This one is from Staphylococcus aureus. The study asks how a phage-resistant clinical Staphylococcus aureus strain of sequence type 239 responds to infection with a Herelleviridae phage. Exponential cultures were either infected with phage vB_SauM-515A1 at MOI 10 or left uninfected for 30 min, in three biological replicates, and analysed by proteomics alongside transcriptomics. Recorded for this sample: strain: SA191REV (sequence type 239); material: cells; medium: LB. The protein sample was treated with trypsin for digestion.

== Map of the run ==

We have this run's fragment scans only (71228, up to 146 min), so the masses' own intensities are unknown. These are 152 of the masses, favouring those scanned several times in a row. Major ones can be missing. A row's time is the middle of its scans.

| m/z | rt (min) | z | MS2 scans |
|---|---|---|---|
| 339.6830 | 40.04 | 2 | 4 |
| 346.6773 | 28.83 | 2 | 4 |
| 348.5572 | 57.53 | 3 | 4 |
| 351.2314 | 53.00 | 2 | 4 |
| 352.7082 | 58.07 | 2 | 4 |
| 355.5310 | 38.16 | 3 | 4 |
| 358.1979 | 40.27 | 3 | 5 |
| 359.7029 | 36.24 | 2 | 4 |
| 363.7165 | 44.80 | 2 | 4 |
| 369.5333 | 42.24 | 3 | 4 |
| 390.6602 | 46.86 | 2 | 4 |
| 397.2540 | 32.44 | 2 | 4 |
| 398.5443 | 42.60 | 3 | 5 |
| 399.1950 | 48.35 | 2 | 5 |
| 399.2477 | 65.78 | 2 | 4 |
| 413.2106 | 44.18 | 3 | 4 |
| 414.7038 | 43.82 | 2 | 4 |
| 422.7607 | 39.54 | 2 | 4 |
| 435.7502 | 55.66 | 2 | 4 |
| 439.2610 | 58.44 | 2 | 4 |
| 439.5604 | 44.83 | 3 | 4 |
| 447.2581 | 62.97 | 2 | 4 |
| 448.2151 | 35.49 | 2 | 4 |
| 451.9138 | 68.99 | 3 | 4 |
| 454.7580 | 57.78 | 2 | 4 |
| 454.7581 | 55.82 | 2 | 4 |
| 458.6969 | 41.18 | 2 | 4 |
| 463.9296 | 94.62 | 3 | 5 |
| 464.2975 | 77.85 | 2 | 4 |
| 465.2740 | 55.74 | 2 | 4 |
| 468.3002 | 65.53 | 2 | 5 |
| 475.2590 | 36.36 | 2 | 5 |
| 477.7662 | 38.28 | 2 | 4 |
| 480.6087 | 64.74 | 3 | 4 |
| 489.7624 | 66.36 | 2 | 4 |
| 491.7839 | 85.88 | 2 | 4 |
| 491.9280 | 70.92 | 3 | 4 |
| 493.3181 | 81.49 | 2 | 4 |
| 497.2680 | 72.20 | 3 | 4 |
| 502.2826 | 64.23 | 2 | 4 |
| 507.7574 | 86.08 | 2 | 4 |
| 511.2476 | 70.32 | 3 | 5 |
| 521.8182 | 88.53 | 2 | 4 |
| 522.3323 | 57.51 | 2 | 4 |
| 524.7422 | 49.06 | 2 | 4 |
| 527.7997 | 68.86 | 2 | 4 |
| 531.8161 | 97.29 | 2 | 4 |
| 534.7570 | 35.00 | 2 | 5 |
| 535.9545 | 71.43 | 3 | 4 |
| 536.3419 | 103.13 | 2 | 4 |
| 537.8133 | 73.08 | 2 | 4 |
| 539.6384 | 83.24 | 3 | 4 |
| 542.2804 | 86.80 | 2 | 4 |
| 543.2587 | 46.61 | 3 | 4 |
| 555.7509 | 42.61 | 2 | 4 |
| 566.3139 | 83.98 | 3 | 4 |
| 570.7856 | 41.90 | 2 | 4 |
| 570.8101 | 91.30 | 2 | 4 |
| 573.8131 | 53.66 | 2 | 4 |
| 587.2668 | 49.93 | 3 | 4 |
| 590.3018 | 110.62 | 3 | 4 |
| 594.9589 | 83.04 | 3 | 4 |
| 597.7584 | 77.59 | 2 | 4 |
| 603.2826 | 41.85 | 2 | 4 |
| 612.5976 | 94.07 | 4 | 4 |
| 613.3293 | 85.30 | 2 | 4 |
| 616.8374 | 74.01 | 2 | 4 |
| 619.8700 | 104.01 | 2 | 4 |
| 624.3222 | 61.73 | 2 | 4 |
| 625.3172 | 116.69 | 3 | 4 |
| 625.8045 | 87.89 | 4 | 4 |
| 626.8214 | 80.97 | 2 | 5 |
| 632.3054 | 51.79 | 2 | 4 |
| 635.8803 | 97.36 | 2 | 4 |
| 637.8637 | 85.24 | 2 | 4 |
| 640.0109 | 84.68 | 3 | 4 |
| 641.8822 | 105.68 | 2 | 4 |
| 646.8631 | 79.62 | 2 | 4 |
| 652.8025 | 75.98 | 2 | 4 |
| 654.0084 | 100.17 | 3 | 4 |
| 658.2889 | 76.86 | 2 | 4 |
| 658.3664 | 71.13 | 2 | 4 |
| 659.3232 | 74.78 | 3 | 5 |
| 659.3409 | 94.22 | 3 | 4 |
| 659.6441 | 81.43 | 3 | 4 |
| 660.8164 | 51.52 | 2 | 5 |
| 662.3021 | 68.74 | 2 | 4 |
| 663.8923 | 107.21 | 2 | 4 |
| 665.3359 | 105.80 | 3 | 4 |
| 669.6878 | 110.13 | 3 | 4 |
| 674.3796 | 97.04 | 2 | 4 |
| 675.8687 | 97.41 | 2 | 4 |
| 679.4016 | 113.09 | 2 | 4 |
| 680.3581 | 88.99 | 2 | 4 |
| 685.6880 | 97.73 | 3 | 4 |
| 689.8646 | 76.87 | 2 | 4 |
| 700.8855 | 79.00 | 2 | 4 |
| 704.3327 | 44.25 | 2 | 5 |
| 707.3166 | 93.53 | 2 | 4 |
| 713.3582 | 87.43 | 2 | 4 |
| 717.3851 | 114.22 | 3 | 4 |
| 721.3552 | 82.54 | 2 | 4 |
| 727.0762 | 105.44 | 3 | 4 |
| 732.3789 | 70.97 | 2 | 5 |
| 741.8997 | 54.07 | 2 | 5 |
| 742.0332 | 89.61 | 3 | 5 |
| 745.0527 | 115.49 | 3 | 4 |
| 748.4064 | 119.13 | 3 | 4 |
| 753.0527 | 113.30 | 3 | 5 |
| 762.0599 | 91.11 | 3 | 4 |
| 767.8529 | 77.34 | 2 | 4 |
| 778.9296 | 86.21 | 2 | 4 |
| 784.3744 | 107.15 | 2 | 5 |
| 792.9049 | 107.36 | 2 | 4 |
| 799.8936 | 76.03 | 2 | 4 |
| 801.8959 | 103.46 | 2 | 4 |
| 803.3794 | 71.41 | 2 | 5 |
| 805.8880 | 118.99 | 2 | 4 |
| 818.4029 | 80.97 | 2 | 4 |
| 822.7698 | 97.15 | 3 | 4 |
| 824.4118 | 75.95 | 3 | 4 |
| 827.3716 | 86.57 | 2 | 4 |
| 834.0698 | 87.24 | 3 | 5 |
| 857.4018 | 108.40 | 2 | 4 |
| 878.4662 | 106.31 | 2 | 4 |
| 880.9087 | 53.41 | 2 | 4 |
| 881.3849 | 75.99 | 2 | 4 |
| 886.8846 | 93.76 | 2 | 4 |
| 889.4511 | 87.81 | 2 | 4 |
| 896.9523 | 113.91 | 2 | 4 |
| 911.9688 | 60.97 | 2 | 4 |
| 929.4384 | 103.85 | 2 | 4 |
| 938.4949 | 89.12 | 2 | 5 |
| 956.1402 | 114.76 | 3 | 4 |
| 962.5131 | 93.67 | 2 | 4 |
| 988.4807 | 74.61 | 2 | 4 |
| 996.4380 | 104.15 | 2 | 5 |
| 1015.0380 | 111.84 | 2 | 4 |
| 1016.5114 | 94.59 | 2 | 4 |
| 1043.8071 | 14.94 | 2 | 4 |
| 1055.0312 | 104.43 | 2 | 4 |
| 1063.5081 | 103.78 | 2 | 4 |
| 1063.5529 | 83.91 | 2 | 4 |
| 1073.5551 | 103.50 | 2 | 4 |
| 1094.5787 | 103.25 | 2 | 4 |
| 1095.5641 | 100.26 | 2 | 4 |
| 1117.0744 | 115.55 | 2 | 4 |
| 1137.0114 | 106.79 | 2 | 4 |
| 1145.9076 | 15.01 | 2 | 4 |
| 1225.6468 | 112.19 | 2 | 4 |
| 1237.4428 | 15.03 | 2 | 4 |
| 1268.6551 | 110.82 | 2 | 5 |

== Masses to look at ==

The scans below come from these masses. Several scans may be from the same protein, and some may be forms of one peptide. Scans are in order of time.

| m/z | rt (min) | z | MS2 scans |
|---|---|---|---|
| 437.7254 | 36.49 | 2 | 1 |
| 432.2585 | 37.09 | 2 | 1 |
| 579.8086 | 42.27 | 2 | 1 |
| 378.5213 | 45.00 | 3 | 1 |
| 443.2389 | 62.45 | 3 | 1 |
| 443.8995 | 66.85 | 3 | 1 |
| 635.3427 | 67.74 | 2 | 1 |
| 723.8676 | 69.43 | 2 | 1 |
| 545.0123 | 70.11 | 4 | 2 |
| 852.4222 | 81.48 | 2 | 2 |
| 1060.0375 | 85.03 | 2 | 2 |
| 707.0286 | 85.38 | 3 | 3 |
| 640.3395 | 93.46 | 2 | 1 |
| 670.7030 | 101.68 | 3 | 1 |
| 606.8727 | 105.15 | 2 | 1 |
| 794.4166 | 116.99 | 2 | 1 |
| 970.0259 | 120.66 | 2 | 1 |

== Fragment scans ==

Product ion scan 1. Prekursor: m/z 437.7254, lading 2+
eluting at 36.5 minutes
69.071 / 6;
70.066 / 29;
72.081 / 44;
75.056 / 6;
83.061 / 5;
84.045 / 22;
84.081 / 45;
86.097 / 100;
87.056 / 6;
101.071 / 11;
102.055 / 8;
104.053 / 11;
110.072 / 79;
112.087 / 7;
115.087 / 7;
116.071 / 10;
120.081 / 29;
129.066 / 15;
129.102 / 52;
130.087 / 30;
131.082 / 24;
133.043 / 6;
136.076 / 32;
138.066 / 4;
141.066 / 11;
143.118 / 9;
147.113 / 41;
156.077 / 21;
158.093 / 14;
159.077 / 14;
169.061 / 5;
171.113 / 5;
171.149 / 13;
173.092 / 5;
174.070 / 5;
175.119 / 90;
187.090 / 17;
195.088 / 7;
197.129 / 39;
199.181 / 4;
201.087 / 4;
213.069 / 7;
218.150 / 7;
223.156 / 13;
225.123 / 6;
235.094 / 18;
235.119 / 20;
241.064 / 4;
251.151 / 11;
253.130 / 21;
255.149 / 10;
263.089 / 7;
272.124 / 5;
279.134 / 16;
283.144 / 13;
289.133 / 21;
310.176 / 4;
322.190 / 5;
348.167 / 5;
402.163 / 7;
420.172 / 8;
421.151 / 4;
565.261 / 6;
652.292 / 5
Proposed peptides: unknown

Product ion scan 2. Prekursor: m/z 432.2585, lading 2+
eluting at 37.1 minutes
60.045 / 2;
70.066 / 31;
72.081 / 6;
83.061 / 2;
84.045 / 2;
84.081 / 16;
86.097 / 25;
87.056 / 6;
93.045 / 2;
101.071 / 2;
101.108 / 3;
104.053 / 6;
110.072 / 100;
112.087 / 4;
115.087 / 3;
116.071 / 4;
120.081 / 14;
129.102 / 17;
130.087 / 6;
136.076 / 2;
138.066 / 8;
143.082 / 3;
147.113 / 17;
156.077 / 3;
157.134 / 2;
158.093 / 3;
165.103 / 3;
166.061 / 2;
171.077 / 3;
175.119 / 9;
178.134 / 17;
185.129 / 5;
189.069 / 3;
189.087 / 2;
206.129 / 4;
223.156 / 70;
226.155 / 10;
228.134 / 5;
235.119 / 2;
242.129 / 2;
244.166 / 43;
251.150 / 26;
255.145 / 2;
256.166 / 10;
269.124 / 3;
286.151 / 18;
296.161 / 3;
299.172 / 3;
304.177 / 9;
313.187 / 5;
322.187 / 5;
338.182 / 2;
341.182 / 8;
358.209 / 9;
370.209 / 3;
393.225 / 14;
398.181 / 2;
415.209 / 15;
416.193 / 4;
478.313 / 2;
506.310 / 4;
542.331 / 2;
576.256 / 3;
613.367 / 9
Proposed peptides:
  HLQQIPK: 90%
From: Glycine betaine transporter OpuD (opuD_4, A0A380DY13)
Identified fragments:
y1: 147.113
y2: 244.166
y5: 613.367
b2: 251.150
y1-H2O: 129.102
y1-NH3: 130.087
y2-H2O: 226.155
a2: 223.156
int(LQQ): 370.209
imm. P: 70.066
imm. Q-NH3: 84.045
imm. K-NH3: 84.081
imm. L/I: 86.097
imm. Q: 101.071
imm. K: 101.108
imm. H: 110.072

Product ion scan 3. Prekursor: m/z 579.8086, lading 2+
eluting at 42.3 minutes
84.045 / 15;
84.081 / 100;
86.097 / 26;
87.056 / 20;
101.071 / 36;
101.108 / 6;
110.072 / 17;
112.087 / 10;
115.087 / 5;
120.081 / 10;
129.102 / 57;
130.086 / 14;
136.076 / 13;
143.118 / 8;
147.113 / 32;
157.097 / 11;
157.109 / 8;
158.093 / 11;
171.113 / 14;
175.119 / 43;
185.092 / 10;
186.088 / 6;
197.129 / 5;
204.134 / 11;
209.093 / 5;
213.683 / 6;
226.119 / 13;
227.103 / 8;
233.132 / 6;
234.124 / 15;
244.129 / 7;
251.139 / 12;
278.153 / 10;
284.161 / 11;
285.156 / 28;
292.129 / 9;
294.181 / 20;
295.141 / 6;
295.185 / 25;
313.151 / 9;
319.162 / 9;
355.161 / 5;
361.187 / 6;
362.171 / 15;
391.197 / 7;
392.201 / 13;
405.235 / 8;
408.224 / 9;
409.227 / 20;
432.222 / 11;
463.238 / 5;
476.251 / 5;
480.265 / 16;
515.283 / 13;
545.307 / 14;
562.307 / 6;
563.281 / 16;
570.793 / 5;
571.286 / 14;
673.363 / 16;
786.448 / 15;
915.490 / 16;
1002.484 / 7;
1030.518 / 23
Proposed peptides:
  KDELQIQER: 99%
From: AraC family transcriptional regulator (D7S40_03575, A0A641ACW8)
Identified fragments:
y1: 175.119
y3: 432.222
y4: 545.307
y5: 673.363
y6: 786.448
y7: 915.490
y8: 1030.518
b2: 244.129
y1-H2O: 157.109
y1-NH3: 158.093
b2-H2O: 226.119
b2-NH3: 227.103
b3-H2O: 355.161
a1: 101.108
imm. E-H2O: 84.045
imm. K-NH3: 84.081
imm. L/I: 86.097
imm. Q: 101.071
imm. R-NH3: 112.087

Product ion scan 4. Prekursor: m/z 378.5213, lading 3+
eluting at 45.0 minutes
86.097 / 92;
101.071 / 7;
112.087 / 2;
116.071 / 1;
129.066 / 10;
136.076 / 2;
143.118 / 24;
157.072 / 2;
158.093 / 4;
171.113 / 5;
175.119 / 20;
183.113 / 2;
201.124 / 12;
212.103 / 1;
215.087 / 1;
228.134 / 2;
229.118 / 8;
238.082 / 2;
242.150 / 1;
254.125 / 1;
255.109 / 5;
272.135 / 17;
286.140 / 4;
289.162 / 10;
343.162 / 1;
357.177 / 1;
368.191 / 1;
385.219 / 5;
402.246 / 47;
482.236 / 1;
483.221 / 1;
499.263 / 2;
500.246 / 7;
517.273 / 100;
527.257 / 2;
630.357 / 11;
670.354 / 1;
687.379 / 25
Proposed peptides:
  GLGRDADHHR: 60%
From: Uncharacterized protein (QU38_00085, A0AA40JQN6), if the peptide is right
Identified fragments:
y1: 175.119
b2: 171.113
b3: 228.134
b5: 499.263
y1-NH3: 158.093
a2: 143.118
imm. L/I: 86.097
imm. R-NH3: 112.087

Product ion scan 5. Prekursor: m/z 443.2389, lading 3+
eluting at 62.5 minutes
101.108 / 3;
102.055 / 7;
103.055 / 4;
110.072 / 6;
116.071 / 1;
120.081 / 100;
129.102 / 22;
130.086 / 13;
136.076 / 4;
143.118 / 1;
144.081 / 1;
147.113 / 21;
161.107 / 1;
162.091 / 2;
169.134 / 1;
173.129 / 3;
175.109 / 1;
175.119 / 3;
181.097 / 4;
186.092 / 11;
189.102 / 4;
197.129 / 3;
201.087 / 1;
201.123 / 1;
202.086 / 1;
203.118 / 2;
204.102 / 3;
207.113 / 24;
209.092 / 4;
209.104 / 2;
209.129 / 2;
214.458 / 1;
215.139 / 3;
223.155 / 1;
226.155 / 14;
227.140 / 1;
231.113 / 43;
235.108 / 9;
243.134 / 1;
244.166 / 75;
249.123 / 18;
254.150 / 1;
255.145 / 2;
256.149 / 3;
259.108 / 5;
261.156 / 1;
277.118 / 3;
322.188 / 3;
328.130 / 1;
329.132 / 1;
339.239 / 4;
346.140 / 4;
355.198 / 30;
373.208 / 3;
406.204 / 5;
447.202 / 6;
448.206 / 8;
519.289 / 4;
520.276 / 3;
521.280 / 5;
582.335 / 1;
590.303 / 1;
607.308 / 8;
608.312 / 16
Proposed peptides: not identified

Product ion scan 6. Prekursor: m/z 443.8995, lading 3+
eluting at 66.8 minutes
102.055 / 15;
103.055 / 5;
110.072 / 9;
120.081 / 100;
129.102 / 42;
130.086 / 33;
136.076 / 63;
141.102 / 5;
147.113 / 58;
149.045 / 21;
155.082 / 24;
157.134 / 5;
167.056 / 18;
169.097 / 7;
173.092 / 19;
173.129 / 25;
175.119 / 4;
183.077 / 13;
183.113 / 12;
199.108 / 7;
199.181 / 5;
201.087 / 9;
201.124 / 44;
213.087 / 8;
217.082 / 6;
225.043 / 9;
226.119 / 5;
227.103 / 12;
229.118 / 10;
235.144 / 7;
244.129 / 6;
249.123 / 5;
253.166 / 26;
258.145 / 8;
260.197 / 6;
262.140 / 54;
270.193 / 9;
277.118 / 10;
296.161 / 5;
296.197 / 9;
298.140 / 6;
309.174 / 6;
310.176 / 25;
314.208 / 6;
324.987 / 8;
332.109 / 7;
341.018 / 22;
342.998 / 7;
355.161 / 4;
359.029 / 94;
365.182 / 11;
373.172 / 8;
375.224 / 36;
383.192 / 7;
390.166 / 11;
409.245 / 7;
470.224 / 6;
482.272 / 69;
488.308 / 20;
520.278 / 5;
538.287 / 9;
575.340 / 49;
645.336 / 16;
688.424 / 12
Proposed peptides:
  IRPDYFEVYK: 99%
From: Response regulator (GO942_04715, A0A844R723)
Identified fragments:
y1: 147.113
y2: 310.176
y3: 409.245
y4: 538.287
b2: 270.193
b4: 482.272
b5: 645.336
y1-H2O: 129.102
y1-NH3: 130.086
y4-H2O: 520.278
b2-NH3: 253.166
b3-H2O(2+): 175.119
imm. E: 102.055
imm. F: 120.081
imm. Y: 136.076

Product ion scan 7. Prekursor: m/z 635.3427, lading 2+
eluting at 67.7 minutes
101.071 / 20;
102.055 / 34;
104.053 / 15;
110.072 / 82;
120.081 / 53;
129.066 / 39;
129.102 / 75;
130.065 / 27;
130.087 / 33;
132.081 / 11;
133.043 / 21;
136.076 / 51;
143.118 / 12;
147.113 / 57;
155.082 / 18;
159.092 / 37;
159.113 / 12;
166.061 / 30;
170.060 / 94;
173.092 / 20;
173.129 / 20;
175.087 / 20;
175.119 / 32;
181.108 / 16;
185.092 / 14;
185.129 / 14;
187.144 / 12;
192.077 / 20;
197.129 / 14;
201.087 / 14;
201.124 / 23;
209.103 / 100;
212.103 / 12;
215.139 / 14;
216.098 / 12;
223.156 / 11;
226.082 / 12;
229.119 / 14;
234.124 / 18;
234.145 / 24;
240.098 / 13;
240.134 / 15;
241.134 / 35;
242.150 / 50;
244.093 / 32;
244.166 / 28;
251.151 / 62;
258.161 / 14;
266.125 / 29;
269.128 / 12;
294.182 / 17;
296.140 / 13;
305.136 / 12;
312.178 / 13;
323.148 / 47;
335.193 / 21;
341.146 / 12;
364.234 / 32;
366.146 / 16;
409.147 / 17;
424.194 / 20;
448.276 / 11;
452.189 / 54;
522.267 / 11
Proposed peptides: no peptide assigned

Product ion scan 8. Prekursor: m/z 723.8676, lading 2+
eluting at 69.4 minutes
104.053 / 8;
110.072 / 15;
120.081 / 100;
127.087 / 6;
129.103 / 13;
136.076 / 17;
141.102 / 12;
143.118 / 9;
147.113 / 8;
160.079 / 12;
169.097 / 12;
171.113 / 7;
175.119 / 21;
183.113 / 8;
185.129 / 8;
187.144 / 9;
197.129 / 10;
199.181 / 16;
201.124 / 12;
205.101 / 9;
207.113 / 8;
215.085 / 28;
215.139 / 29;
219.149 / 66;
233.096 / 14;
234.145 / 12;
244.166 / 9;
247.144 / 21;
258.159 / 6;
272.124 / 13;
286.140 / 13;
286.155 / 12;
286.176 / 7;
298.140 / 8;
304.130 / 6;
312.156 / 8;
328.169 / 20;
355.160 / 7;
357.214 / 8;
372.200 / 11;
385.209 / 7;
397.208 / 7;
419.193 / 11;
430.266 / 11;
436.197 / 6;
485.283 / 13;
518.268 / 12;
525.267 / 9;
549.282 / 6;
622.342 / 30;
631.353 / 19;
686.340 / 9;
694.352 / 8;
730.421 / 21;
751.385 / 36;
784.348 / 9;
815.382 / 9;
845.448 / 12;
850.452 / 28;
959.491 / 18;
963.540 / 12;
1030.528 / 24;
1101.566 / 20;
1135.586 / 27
Proposed peptides:
  MTLAANDVINGATR: 90%
From: AraC family transcriptional regulator (D7S40_03575, A0A641ACW8)
Identified fragments:
y1: 175.119
y5: 518.268
y6: 631.353
y7: 730.421
y8: 845.448
y9: 959.491
y10: 1030.528
y11: 1101.566
b2: 233.096
y2-H2O: 258.159
b2-H2O: 215.085
b3-H2O: 328.169
a2: 205.101
int(TLA): 286.176
int(TLAA): 357.214
imm. M: 104.053

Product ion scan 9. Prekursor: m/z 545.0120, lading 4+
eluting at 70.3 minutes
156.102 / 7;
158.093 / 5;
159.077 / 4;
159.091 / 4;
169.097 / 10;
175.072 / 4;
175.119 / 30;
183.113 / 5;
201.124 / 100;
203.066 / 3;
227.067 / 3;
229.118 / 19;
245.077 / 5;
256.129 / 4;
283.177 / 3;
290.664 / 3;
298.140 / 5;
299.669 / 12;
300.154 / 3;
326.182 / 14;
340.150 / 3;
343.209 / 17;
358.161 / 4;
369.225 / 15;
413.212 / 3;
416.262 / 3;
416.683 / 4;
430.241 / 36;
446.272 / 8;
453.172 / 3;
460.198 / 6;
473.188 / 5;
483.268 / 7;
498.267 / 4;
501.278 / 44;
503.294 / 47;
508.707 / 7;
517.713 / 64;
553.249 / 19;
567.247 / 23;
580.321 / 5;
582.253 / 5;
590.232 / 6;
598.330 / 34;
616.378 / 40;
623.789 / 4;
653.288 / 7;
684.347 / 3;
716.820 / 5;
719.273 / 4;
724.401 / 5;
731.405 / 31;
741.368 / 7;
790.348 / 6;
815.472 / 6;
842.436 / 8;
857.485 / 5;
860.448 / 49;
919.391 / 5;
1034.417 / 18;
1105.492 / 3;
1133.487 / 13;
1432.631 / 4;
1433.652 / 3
Proposed peptides:
  ALEADLAGTSDGERGYGSHLR with an M+2 precursor: 40%
  IAGEQNIVQTMKETVGESNE: 5%
From: Uncharacterized protein (QU38_00085, A0AA40JQN6), if the peptide is right
Identified fragments, assuming the first:
y1: 175.119
y11(2+): 623.789
b7: 684.347
b8: 741.368
y1-NH3: 158.093

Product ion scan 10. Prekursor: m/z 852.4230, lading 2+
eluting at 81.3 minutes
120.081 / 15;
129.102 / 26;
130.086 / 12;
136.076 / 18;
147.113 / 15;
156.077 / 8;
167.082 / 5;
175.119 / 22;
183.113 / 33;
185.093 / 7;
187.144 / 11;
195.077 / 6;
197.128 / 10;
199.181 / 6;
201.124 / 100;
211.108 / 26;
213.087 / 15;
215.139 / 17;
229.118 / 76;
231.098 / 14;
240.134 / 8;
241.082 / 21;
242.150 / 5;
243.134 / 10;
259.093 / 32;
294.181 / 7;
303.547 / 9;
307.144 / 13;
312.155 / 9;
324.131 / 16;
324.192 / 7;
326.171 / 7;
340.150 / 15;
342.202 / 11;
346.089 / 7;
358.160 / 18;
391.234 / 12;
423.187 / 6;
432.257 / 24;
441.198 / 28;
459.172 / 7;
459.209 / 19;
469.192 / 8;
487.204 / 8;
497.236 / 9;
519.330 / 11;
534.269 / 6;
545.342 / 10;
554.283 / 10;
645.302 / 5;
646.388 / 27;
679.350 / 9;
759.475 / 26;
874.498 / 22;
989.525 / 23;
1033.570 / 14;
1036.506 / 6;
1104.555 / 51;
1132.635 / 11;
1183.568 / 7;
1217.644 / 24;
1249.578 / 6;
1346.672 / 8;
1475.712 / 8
Proposed peptides:
  EVEEIDDDITIGSIR: 99%
From: Response regulator (GO942_04715, A0A844R723)
Identified fragments:
y1: 175.119
y4: 432.257
y5: 545.342
y6: 646.388
y7: 759.475
y8: 874.498
y9: 989.525
y10: 1104.555
y11: 1217.644
y12: 1346.672
y13: 1475.712
b2: 229.118
b3: 358.160
b4: 487.204
b2-H2O: 211.108
b3-H2O: 340.150
b4-H2O: 469.192
a2: 201.124
a4: 459.209
int(IT-CO): 187.144
int(IT-H2O): 197.128
int(IT): 215.139
int(EE-CO): 231.098
int(EE-H2O): 241.082
int(EI): 243.134
int(EE): 259.093
int(DDD): 346.089
int(IDDD): 459.172

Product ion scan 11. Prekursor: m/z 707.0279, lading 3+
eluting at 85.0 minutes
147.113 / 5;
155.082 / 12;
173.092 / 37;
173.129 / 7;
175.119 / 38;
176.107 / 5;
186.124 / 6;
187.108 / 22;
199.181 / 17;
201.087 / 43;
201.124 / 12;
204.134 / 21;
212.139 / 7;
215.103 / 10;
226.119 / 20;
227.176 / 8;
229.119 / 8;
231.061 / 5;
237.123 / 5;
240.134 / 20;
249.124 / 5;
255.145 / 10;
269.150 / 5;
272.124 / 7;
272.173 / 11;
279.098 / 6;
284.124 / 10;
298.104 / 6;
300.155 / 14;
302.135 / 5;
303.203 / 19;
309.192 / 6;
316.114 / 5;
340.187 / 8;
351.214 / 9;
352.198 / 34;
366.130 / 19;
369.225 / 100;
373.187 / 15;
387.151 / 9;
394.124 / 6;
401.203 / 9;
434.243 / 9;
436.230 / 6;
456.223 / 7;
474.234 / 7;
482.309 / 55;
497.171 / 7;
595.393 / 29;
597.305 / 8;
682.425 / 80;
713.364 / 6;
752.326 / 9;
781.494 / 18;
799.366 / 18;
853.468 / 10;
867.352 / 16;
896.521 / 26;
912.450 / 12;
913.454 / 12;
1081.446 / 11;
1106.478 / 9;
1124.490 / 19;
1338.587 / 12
Proposed peptides:
  EKPQFTYDDVDVSLIPPR: 99%
From: succinate dehydrogenase (sdhA, A0A844R4Z4)
Identified fragments:
y1: 175.119
y2: 272.173
y3: 369.225
y4: 482.309
y5: 595.393
y6: 682.425
y7: 781.494
y8: 896.521
b9: 1124.490
b11: 1338.587
y2-NH3: 255.145
y3-H2O: 351.214
y3-NH3: 352.198
b2-H2O: 240.134
b6-H2O: 713.364
b9-H2O: 1106.478
int(SL-CO): 173.129
int(VS): 187.108
int(LI-CO): 199.181
int(SL): 201.124
int(DV): 215.103
int(PQ): 226.119
int(LI): 227.176
int(DD): 231.061
int(FT): 249.124
int(YD): 279.098
int(DVS-H2O): 284.124
int(DVS): 302.135
int(PQF): 373.187
int(YDD): 394.124
int(VDVS): 401.203
int(PQFT): 474.234
int(PQFTYD): 752.326

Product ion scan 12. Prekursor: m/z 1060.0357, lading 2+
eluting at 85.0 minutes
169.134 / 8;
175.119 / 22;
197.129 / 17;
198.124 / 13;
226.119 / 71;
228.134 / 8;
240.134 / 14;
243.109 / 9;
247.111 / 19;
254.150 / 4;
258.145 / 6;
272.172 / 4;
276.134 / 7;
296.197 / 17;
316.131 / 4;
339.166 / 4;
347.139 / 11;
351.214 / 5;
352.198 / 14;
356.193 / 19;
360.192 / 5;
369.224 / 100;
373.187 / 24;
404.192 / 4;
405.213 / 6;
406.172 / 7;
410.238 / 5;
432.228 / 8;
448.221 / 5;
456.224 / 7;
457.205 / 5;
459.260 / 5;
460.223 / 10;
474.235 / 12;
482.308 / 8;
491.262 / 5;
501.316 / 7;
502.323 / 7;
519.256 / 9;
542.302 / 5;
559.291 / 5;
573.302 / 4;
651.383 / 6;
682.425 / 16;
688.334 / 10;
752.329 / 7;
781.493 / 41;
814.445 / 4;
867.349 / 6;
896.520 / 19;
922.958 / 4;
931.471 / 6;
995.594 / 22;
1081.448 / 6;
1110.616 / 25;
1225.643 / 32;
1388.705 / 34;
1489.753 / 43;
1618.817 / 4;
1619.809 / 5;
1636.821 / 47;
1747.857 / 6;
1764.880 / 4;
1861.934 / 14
The same neutral mass as scan 11, in a different charge state and at about the same time. Recurring here: that scan's y1, y2, y3, y4, y6, y7 and y8.
Proposed peptides:
  EKPQFTYDDVDVSLIPPR: 99%
From: succinate dehydrogenase (sdhA, A0A844R4Z4)
Identified fragments:
y1: 175.119
y2: 272.172
y3: 369.224
y4: 482.308
y6: 682.425
y7: 781.493
y8: 896.520
y9: 995.594
y10: 1110.616
y11: 1225.643
y12: 1388.705
y13: 1489.753
y14: 1636.821
y15: 1764.880
y16: 1861.934
y16(2+): 931.471
b2: 258.145
y3-H2O: 351.214
y3-NH3: 352.198
y14-H2O: 1618.817
y14-NH3: 1619.809
y15-NH3: 1747.857
y16-NH3(2+): 922.958
b2-H2O: 240.134
int(PQ-CO): 198.124
int(PQ): 226.119
int(QF): 276.134
int(PQF): 373.187
int(PQFT): 474.235
int(PQFTYD): 752.329

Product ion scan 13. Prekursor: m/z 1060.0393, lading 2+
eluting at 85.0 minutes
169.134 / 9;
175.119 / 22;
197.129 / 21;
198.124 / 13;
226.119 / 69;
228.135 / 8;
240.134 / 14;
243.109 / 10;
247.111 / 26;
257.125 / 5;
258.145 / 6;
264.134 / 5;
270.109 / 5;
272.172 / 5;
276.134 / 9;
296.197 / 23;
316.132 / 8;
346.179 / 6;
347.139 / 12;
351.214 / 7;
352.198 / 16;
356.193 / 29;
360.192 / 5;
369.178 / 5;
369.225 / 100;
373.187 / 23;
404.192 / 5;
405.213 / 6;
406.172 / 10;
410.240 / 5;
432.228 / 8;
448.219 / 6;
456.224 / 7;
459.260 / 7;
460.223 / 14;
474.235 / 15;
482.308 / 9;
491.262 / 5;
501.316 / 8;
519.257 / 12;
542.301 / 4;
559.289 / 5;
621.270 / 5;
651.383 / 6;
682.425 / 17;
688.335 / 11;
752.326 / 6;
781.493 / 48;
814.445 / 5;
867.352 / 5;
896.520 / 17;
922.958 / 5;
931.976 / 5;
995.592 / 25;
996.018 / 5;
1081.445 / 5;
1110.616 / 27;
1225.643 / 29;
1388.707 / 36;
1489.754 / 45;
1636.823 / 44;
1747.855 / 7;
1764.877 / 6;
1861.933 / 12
The same neutral mass as scan 11, in a different charge state and at about the same time. Shared peaks include that scan's y1, y2, y3, y4, y6, y7 and y8.
Proposed peptides:
  EKPQFTYDDVDVSLIPPR: 99%
From: succinate dehydrogenase (sdhA, A0A844R4Z4)
Identified fragments:
y1: 175.119
y2: 272.172
y3: 369.225
y4: 482.308
y6: 682.425
y7: 781.493
y8: 896.520
y9: 995.592
y10: 1110.616
y11: 1225.643
y12: 1388.707
y13: 1489.754
y14: 1636.823
y15: 1764.877
y16: 1861.933
b2: 258.145
y3-H2O: 351.214
y3-NH3: 352.198
y15-NH3: 1747.855
y16-NH3(2+): 922.958
b2-H2O: 240.134
int(PQ-CO): 198.124
int(PQ): 226.119
int(QF): 276.134
int(PQF): 373.187
int(PQFT): 474.235
int(PQFTYD): 752.326

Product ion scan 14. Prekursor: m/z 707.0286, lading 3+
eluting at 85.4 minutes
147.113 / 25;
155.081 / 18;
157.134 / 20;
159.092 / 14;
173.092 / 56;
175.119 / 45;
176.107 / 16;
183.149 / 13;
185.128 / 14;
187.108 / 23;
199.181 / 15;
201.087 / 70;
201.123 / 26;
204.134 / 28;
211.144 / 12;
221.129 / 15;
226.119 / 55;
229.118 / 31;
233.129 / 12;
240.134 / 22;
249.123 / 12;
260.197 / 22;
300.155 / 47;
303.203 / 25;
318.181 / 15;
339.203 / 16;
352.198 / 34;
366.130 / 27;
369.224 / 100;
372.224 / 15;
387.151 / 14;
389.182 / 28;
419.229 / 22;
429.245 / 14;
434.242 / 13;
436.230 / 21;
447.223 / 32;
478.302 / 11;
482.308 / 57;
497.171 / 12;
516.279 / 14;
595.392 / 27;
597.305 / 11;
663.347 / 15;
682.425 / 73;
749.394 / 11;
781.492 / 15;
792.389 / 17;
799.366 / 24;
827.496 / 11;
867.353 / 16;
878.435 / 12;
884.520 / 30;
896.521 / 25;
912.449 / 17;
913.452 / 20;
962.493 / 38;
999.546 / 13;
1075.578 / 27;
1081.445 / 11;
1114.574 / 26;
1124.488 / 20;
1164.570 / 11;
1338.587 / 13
The same neutral mass as scan 13, in a different charge state and at about the same time. Shared peaks include scan 13's y1, y3, y4, y6, y7 and y8.
Proposed peptides:
  EKPQFTYDDVDVSLIPPR: 90%
From: succinate dehydrogenase (sdhA, A0A844R4Z4)
Identified fragments:
y1: 175.119
y3: 369.224
y4: 482.308
y5: 595.392
y6: 682.425
y7: 781.492
y8: 896.521
b9: 1124.488
b11: 1338.587
y3-NH3: 352.198
b2-H2O: 240.134
b4-H2O(2+): 233.129

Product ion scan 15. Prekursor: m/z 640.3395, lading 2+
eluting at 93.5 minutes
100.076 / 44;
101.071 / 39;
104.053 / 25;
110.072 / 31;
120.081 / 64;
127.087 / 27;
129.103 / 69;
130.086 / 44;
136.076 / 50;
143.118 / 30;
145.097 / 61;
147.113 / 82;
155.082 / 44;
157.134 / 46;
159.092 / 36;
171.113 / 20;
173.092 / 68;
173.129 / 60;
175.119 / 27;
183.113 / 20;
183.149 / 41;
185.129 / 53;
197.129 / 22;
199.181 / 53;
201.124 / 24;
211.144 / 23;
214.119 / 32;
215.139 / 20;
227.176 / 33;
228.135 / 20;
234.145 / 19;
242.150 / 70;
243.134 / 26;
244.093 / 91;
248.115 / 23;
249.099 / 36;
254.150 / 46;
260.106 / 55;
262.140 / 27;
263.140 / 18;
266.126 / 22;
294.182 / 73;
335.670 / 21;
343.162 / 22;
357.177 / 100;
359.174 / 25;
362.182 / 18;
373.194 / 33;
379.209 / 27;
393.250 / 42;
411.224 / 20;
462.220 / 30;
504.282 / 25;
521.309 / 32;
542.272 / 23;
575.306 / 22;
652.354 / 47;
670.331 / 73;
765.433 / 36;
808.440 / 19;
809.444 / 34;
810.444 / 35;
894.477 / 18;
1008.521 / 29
Proposed peptides:
  ATVNELMQVFK: 99%
From: Phage major capsid protein (EIG94_13405, A0A0B6XQ09)
Identified fragments:
y1: 147.113
y2: 294.182
y3: 393.250
y4: 521.309
y5: 652.354
y6: 765.433
y7: 894.477
y8: 1008.521
b2: 173.092
y1-H2O: 129.103
y1-NH3: 130.086
y4-NH3: 504.282
b2-H2O: 155.082
b3-H2O: 254.150
a2: 145.097
int(VNE): 343.162
int(NEL): 357.177
int(MQV): 359.174
int(LMQ): 373.194
imm. Q: 101.071
imm. M: 104.053
imm. F: 120.081

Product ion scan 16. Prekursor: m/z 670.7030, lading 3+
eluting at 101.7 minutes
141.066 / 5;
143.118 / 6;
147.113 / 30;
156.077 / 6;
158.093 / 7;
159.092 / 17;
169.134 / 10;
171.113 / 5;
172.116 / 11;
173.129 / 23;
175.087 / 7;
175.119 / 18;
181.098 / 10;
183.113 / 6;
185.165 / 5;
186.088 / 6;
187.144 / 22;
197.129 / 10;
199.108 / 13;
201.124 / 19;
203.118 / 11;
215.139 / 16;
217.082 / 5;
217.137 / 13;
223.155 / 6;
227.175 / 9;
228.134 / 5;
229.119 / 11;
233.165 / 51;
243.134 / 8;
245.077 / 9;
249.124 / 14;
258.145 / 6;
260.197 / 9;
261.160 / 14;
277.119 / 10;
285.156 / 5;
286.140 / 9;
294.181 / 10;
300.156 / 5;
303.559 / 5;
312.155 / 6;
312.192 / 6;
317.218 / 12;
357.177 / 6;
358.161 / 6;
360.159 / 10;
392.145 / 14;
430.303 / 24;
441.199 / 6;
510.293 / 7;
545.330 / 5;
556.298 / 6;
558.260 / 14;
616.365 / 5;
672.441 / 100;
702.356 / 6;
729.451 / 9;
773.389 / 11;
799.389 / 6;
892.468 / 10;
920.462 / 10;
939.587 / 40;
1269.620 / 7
Proposed peptides:
  IFEDLTTNHPLLADLGIK: 99%
From: Phage major capsid protein (EIG94_13405, A0A0B6XQ09)
Identified fragments:
y1: 147.113
y2: 260.197
y3: 317.218
y4: 430.303
y5: 545.330
y6: 616.365
y7: 729.451
y9: 939.587
b2: 261.160
a2: 233.165
int(DLG): 286.140
int(LAD): 300.156
int(ADLG): 357.177
int(EDL): 358.161
int(FED): 392.145
int(PLLAD): 510.293

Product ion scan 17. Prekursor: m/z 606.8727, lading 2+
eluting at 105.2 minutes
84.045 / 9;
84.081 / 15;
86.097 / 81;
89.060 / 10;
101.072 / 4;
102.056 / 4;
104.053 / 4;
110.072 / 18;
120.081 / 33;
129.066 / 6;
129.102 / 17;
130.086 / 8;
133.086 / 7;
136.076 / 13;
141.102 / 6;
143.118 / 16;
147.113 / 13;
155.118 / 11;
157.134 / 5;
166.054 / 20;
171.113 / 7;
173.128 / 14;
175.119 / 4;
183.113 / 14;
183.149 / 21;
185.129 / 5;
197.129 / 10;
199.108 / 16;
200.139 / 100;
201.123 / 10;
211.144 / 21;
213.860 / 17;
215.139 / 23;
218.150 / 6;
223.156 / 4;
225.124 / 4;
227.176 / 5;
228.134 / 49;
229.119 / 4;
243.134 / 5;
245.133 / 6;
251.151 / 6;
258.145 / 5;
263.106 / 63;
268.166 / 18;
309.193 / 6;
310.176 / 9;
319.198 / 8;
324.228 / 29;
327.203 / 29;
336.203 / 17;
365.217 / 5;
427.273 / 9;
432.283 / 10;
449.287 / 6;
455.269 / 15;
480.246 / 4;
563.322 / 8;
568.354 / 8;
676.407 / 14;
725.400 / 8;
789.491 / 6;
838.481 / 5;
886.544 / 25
Proposed peptides:
  NLVPILMLTAK: 99%
From: Response regulator (GO942_04715, A0A844R723)
Identified fragments:
y1: 147.113
y2: 218.150
y3: 319.198
y4: 432.283
y5: 563.322
y6: 676.407
y7: 789.491
y8: 886.544
b2: 228.134
b3: 327.203
y1-H2O: 129.102
y1-NH3: 130.086
y2-NH3: 201.123
b3-H2O: 309.193
b3-NH3: 310.176
a2: 200.139
int(PI-CO): 183.149
int(VP): 197.129
int(PI): 211.144
int(LT): 215.139
int(IL): 227.176
int(LM): 245.133
int(PIL): 324.228
int(PILM): 455.269
int(PILML): 568.354
imm. K-NH3: 84.081
imm. L/I: 86.097
imm. M: 104.053

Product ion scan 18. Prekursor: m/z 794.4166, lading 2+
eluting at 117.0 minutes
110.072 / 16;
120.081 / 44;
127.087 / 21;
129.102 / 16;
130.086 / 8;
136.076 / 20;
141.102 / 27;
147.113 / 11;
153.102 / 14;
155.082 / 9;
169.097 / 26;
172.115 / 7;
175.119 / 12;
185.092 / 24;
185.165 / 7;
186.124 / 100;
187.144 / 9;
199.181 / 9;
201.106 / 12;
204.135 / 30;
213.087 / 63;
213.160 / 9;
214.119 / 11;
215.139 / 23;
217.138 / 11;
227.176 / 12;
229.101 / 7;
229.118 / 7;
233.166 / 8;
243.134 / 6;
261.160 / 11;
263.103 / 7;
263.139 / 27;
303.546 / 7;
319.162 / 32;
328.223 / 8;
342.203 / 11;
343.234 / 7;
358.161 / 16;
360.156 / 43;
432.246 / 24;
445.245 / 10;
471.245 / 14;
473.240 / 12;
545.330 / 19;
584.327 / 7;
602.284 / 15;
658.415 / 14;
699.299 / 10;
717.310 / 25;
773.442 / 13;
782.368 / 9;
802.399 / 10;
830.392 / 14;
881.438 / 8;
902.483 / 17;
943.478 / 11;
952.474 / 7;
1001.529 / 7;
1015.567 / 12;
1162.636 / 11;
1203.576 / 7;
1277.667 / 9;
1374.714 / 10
Proposed peptides:
  NVPDFLEDLLIDGK: 99%
From: AraC family transcriptional regulator (D7S40_03575, A0A641ACW8)
Identified fragments:
y1: 147.113
y2: 204.135
y3: 319.162
y4: 432.246
y5: 545.330
y6: 658.415
y7: 773.442
y8: 902.483
y9: 1015.567
y10: 1162.636
y11: 1277.667
y12: 1374.714
b2: 214.119
y1-H2O: 129.102
y1-NH3: 130.086
a2: 186.124
int(DLL): 342.203
int(LED): 358.161
int(PDF): 360.156
int(LEDL): 471.245
int(PDFL): 473.240
int(PDFLE): 602.284
int(PDFLED): 717.310
imm. F: 120.081

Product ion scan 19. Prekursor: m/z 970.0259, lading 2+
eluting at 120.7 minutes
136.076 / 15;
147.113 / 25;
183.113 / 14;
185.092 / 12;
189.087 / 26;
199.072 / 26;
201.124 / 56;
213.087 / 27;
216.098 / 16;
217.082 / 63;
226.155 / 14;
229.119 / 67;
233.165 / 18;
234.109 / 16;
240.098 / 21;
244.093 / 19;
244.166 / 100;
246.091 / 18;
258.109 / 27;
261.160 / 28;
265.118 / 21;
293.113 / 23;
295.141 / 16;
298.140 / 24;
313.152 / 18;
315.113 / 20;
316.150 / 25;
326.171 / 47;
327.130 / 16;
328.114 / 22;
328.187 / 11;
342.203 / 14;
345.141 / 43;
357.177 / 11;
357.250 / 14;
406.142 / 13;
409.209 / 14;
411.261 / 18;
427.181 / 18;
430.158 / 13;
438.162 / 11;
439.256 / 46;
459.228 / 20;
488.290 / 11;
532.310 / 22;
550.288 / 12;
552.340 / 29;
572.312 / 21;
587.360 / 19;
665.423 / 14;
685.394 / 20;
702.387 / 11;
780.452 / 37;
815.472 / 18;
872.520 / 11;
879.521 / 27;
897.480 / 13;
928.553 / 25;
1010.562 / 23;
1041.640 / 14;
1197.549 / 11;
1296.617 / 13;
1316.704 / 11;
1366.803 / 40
Proposed peptides:
  VESEQPDLIILDVMLPK: 99%
From: Response regulator (GO942_04715, A0A844R723)
Identified fragments:
y1: 147.113
y2: 244.166
y3: 357.250
y4: 488.290
y5: 587.360
y6: 702.387
y7: 815.472
y8: 928.553
y9: 1041.640
y12: 1366.803
b2: 229.119
b3: 316.150
y2-H2O: 226.155
b3-H2O: 298.140
b4-H2O: 427.181
a2: 201.124
int(PDL): 326.171
int(SEQ-H2O): 327.130
int(LDV): 328.187
int(DLI): 342.203
int(SEQ): 345.141
int(PDLI): 439.256
int(LDVM): 459.228
int(PDLII): 552.340
int(PDLIIL): 665.423

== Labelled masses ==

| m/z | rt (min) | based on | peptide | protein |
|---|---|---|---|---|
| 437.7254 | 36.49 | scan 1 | unlabelled | - |
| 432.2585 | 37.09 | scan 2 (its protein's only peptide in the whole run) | HLQQIPK | Glycine betaine transporter OpuD (A0A380DY13) (rests on one peptide) |
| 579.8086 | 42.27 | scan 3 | KDELQIQER | AraC family transcriptional regulator (A0A641ACW8) |
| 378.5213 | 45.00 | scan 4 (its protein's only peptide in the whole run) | GLGRDADHHR (uncertain) | Uncharacterized protein (A0AA40JQN6), if the peptide is right (rests on one peptide) |
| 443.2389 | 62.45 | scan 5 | unlabelled | - |
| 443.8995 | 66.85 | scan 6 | IRPDYFEVYK | Response regulator (A0A844R723) |
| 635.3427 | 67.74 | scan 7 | unlabelled | - |
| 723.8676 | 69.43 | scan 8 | MTLAANDVINGATR | AraC family transcriptional regulator (A0A641ACW8) |
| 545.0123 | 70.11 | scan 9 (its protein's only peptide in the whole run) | ALEADLAGTSDGERGYGSHLR with an M+2 precursor (only a guess) | Uncharacterized protein (A0AA40JQN6), if the peptide is right (rests on one peptide) |
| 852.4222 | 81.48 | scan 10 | EVEEIDDDITIGSIR | Response regulator (A0A844R723) |
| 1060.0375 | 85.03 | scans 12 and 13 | EKPQFTYDDVDVSLIPPR | sdhA |
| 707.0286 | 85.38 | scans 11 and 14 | EKPQFTYDDVDVSLIPPR | sdhA |
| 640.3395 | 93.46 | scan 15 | ATVNELMQVFK | Phage major capsid protein (A0A0B6XQ09) |
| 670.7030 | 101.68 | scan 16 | IFEDLTTNHPLLADLGIK | Phage major capsid protein (A0A0B6XQ09) |
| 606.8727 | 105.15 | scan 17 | NLVPILMLTAK | Response regulator (A0A844R723) |
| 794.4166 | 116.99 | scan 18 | NVPDFLEDLLIDGK | AraC family transcriptional regulator (A0A641ACW8) |
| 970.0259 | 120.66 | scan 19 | VESEQPDLIILDVMLPK | Response regulator (A0A844R723) |

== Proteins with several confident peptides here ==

- Scans 3, 8 and 18: 3 peptides of AraC family transcriptional regulator (D7S40_03575, A0A641ACW8). These scans cover residues 68-81, 116-124 and 166-179 of its 297 residues.
- Scans 6, 10, 17 and 19: 4 peptides of Response regulator (GO942_04715, A0A844R723). These scans cover residues 42-58, 73-83 and 126-150 of its 234 residues.
- Scans 15 and 16: 2 peptides of Phage major capsid protein (EIG94_13405, A0A0B6XQ09). These scans cover residues 96-113 and 238-248 of its 381 residues.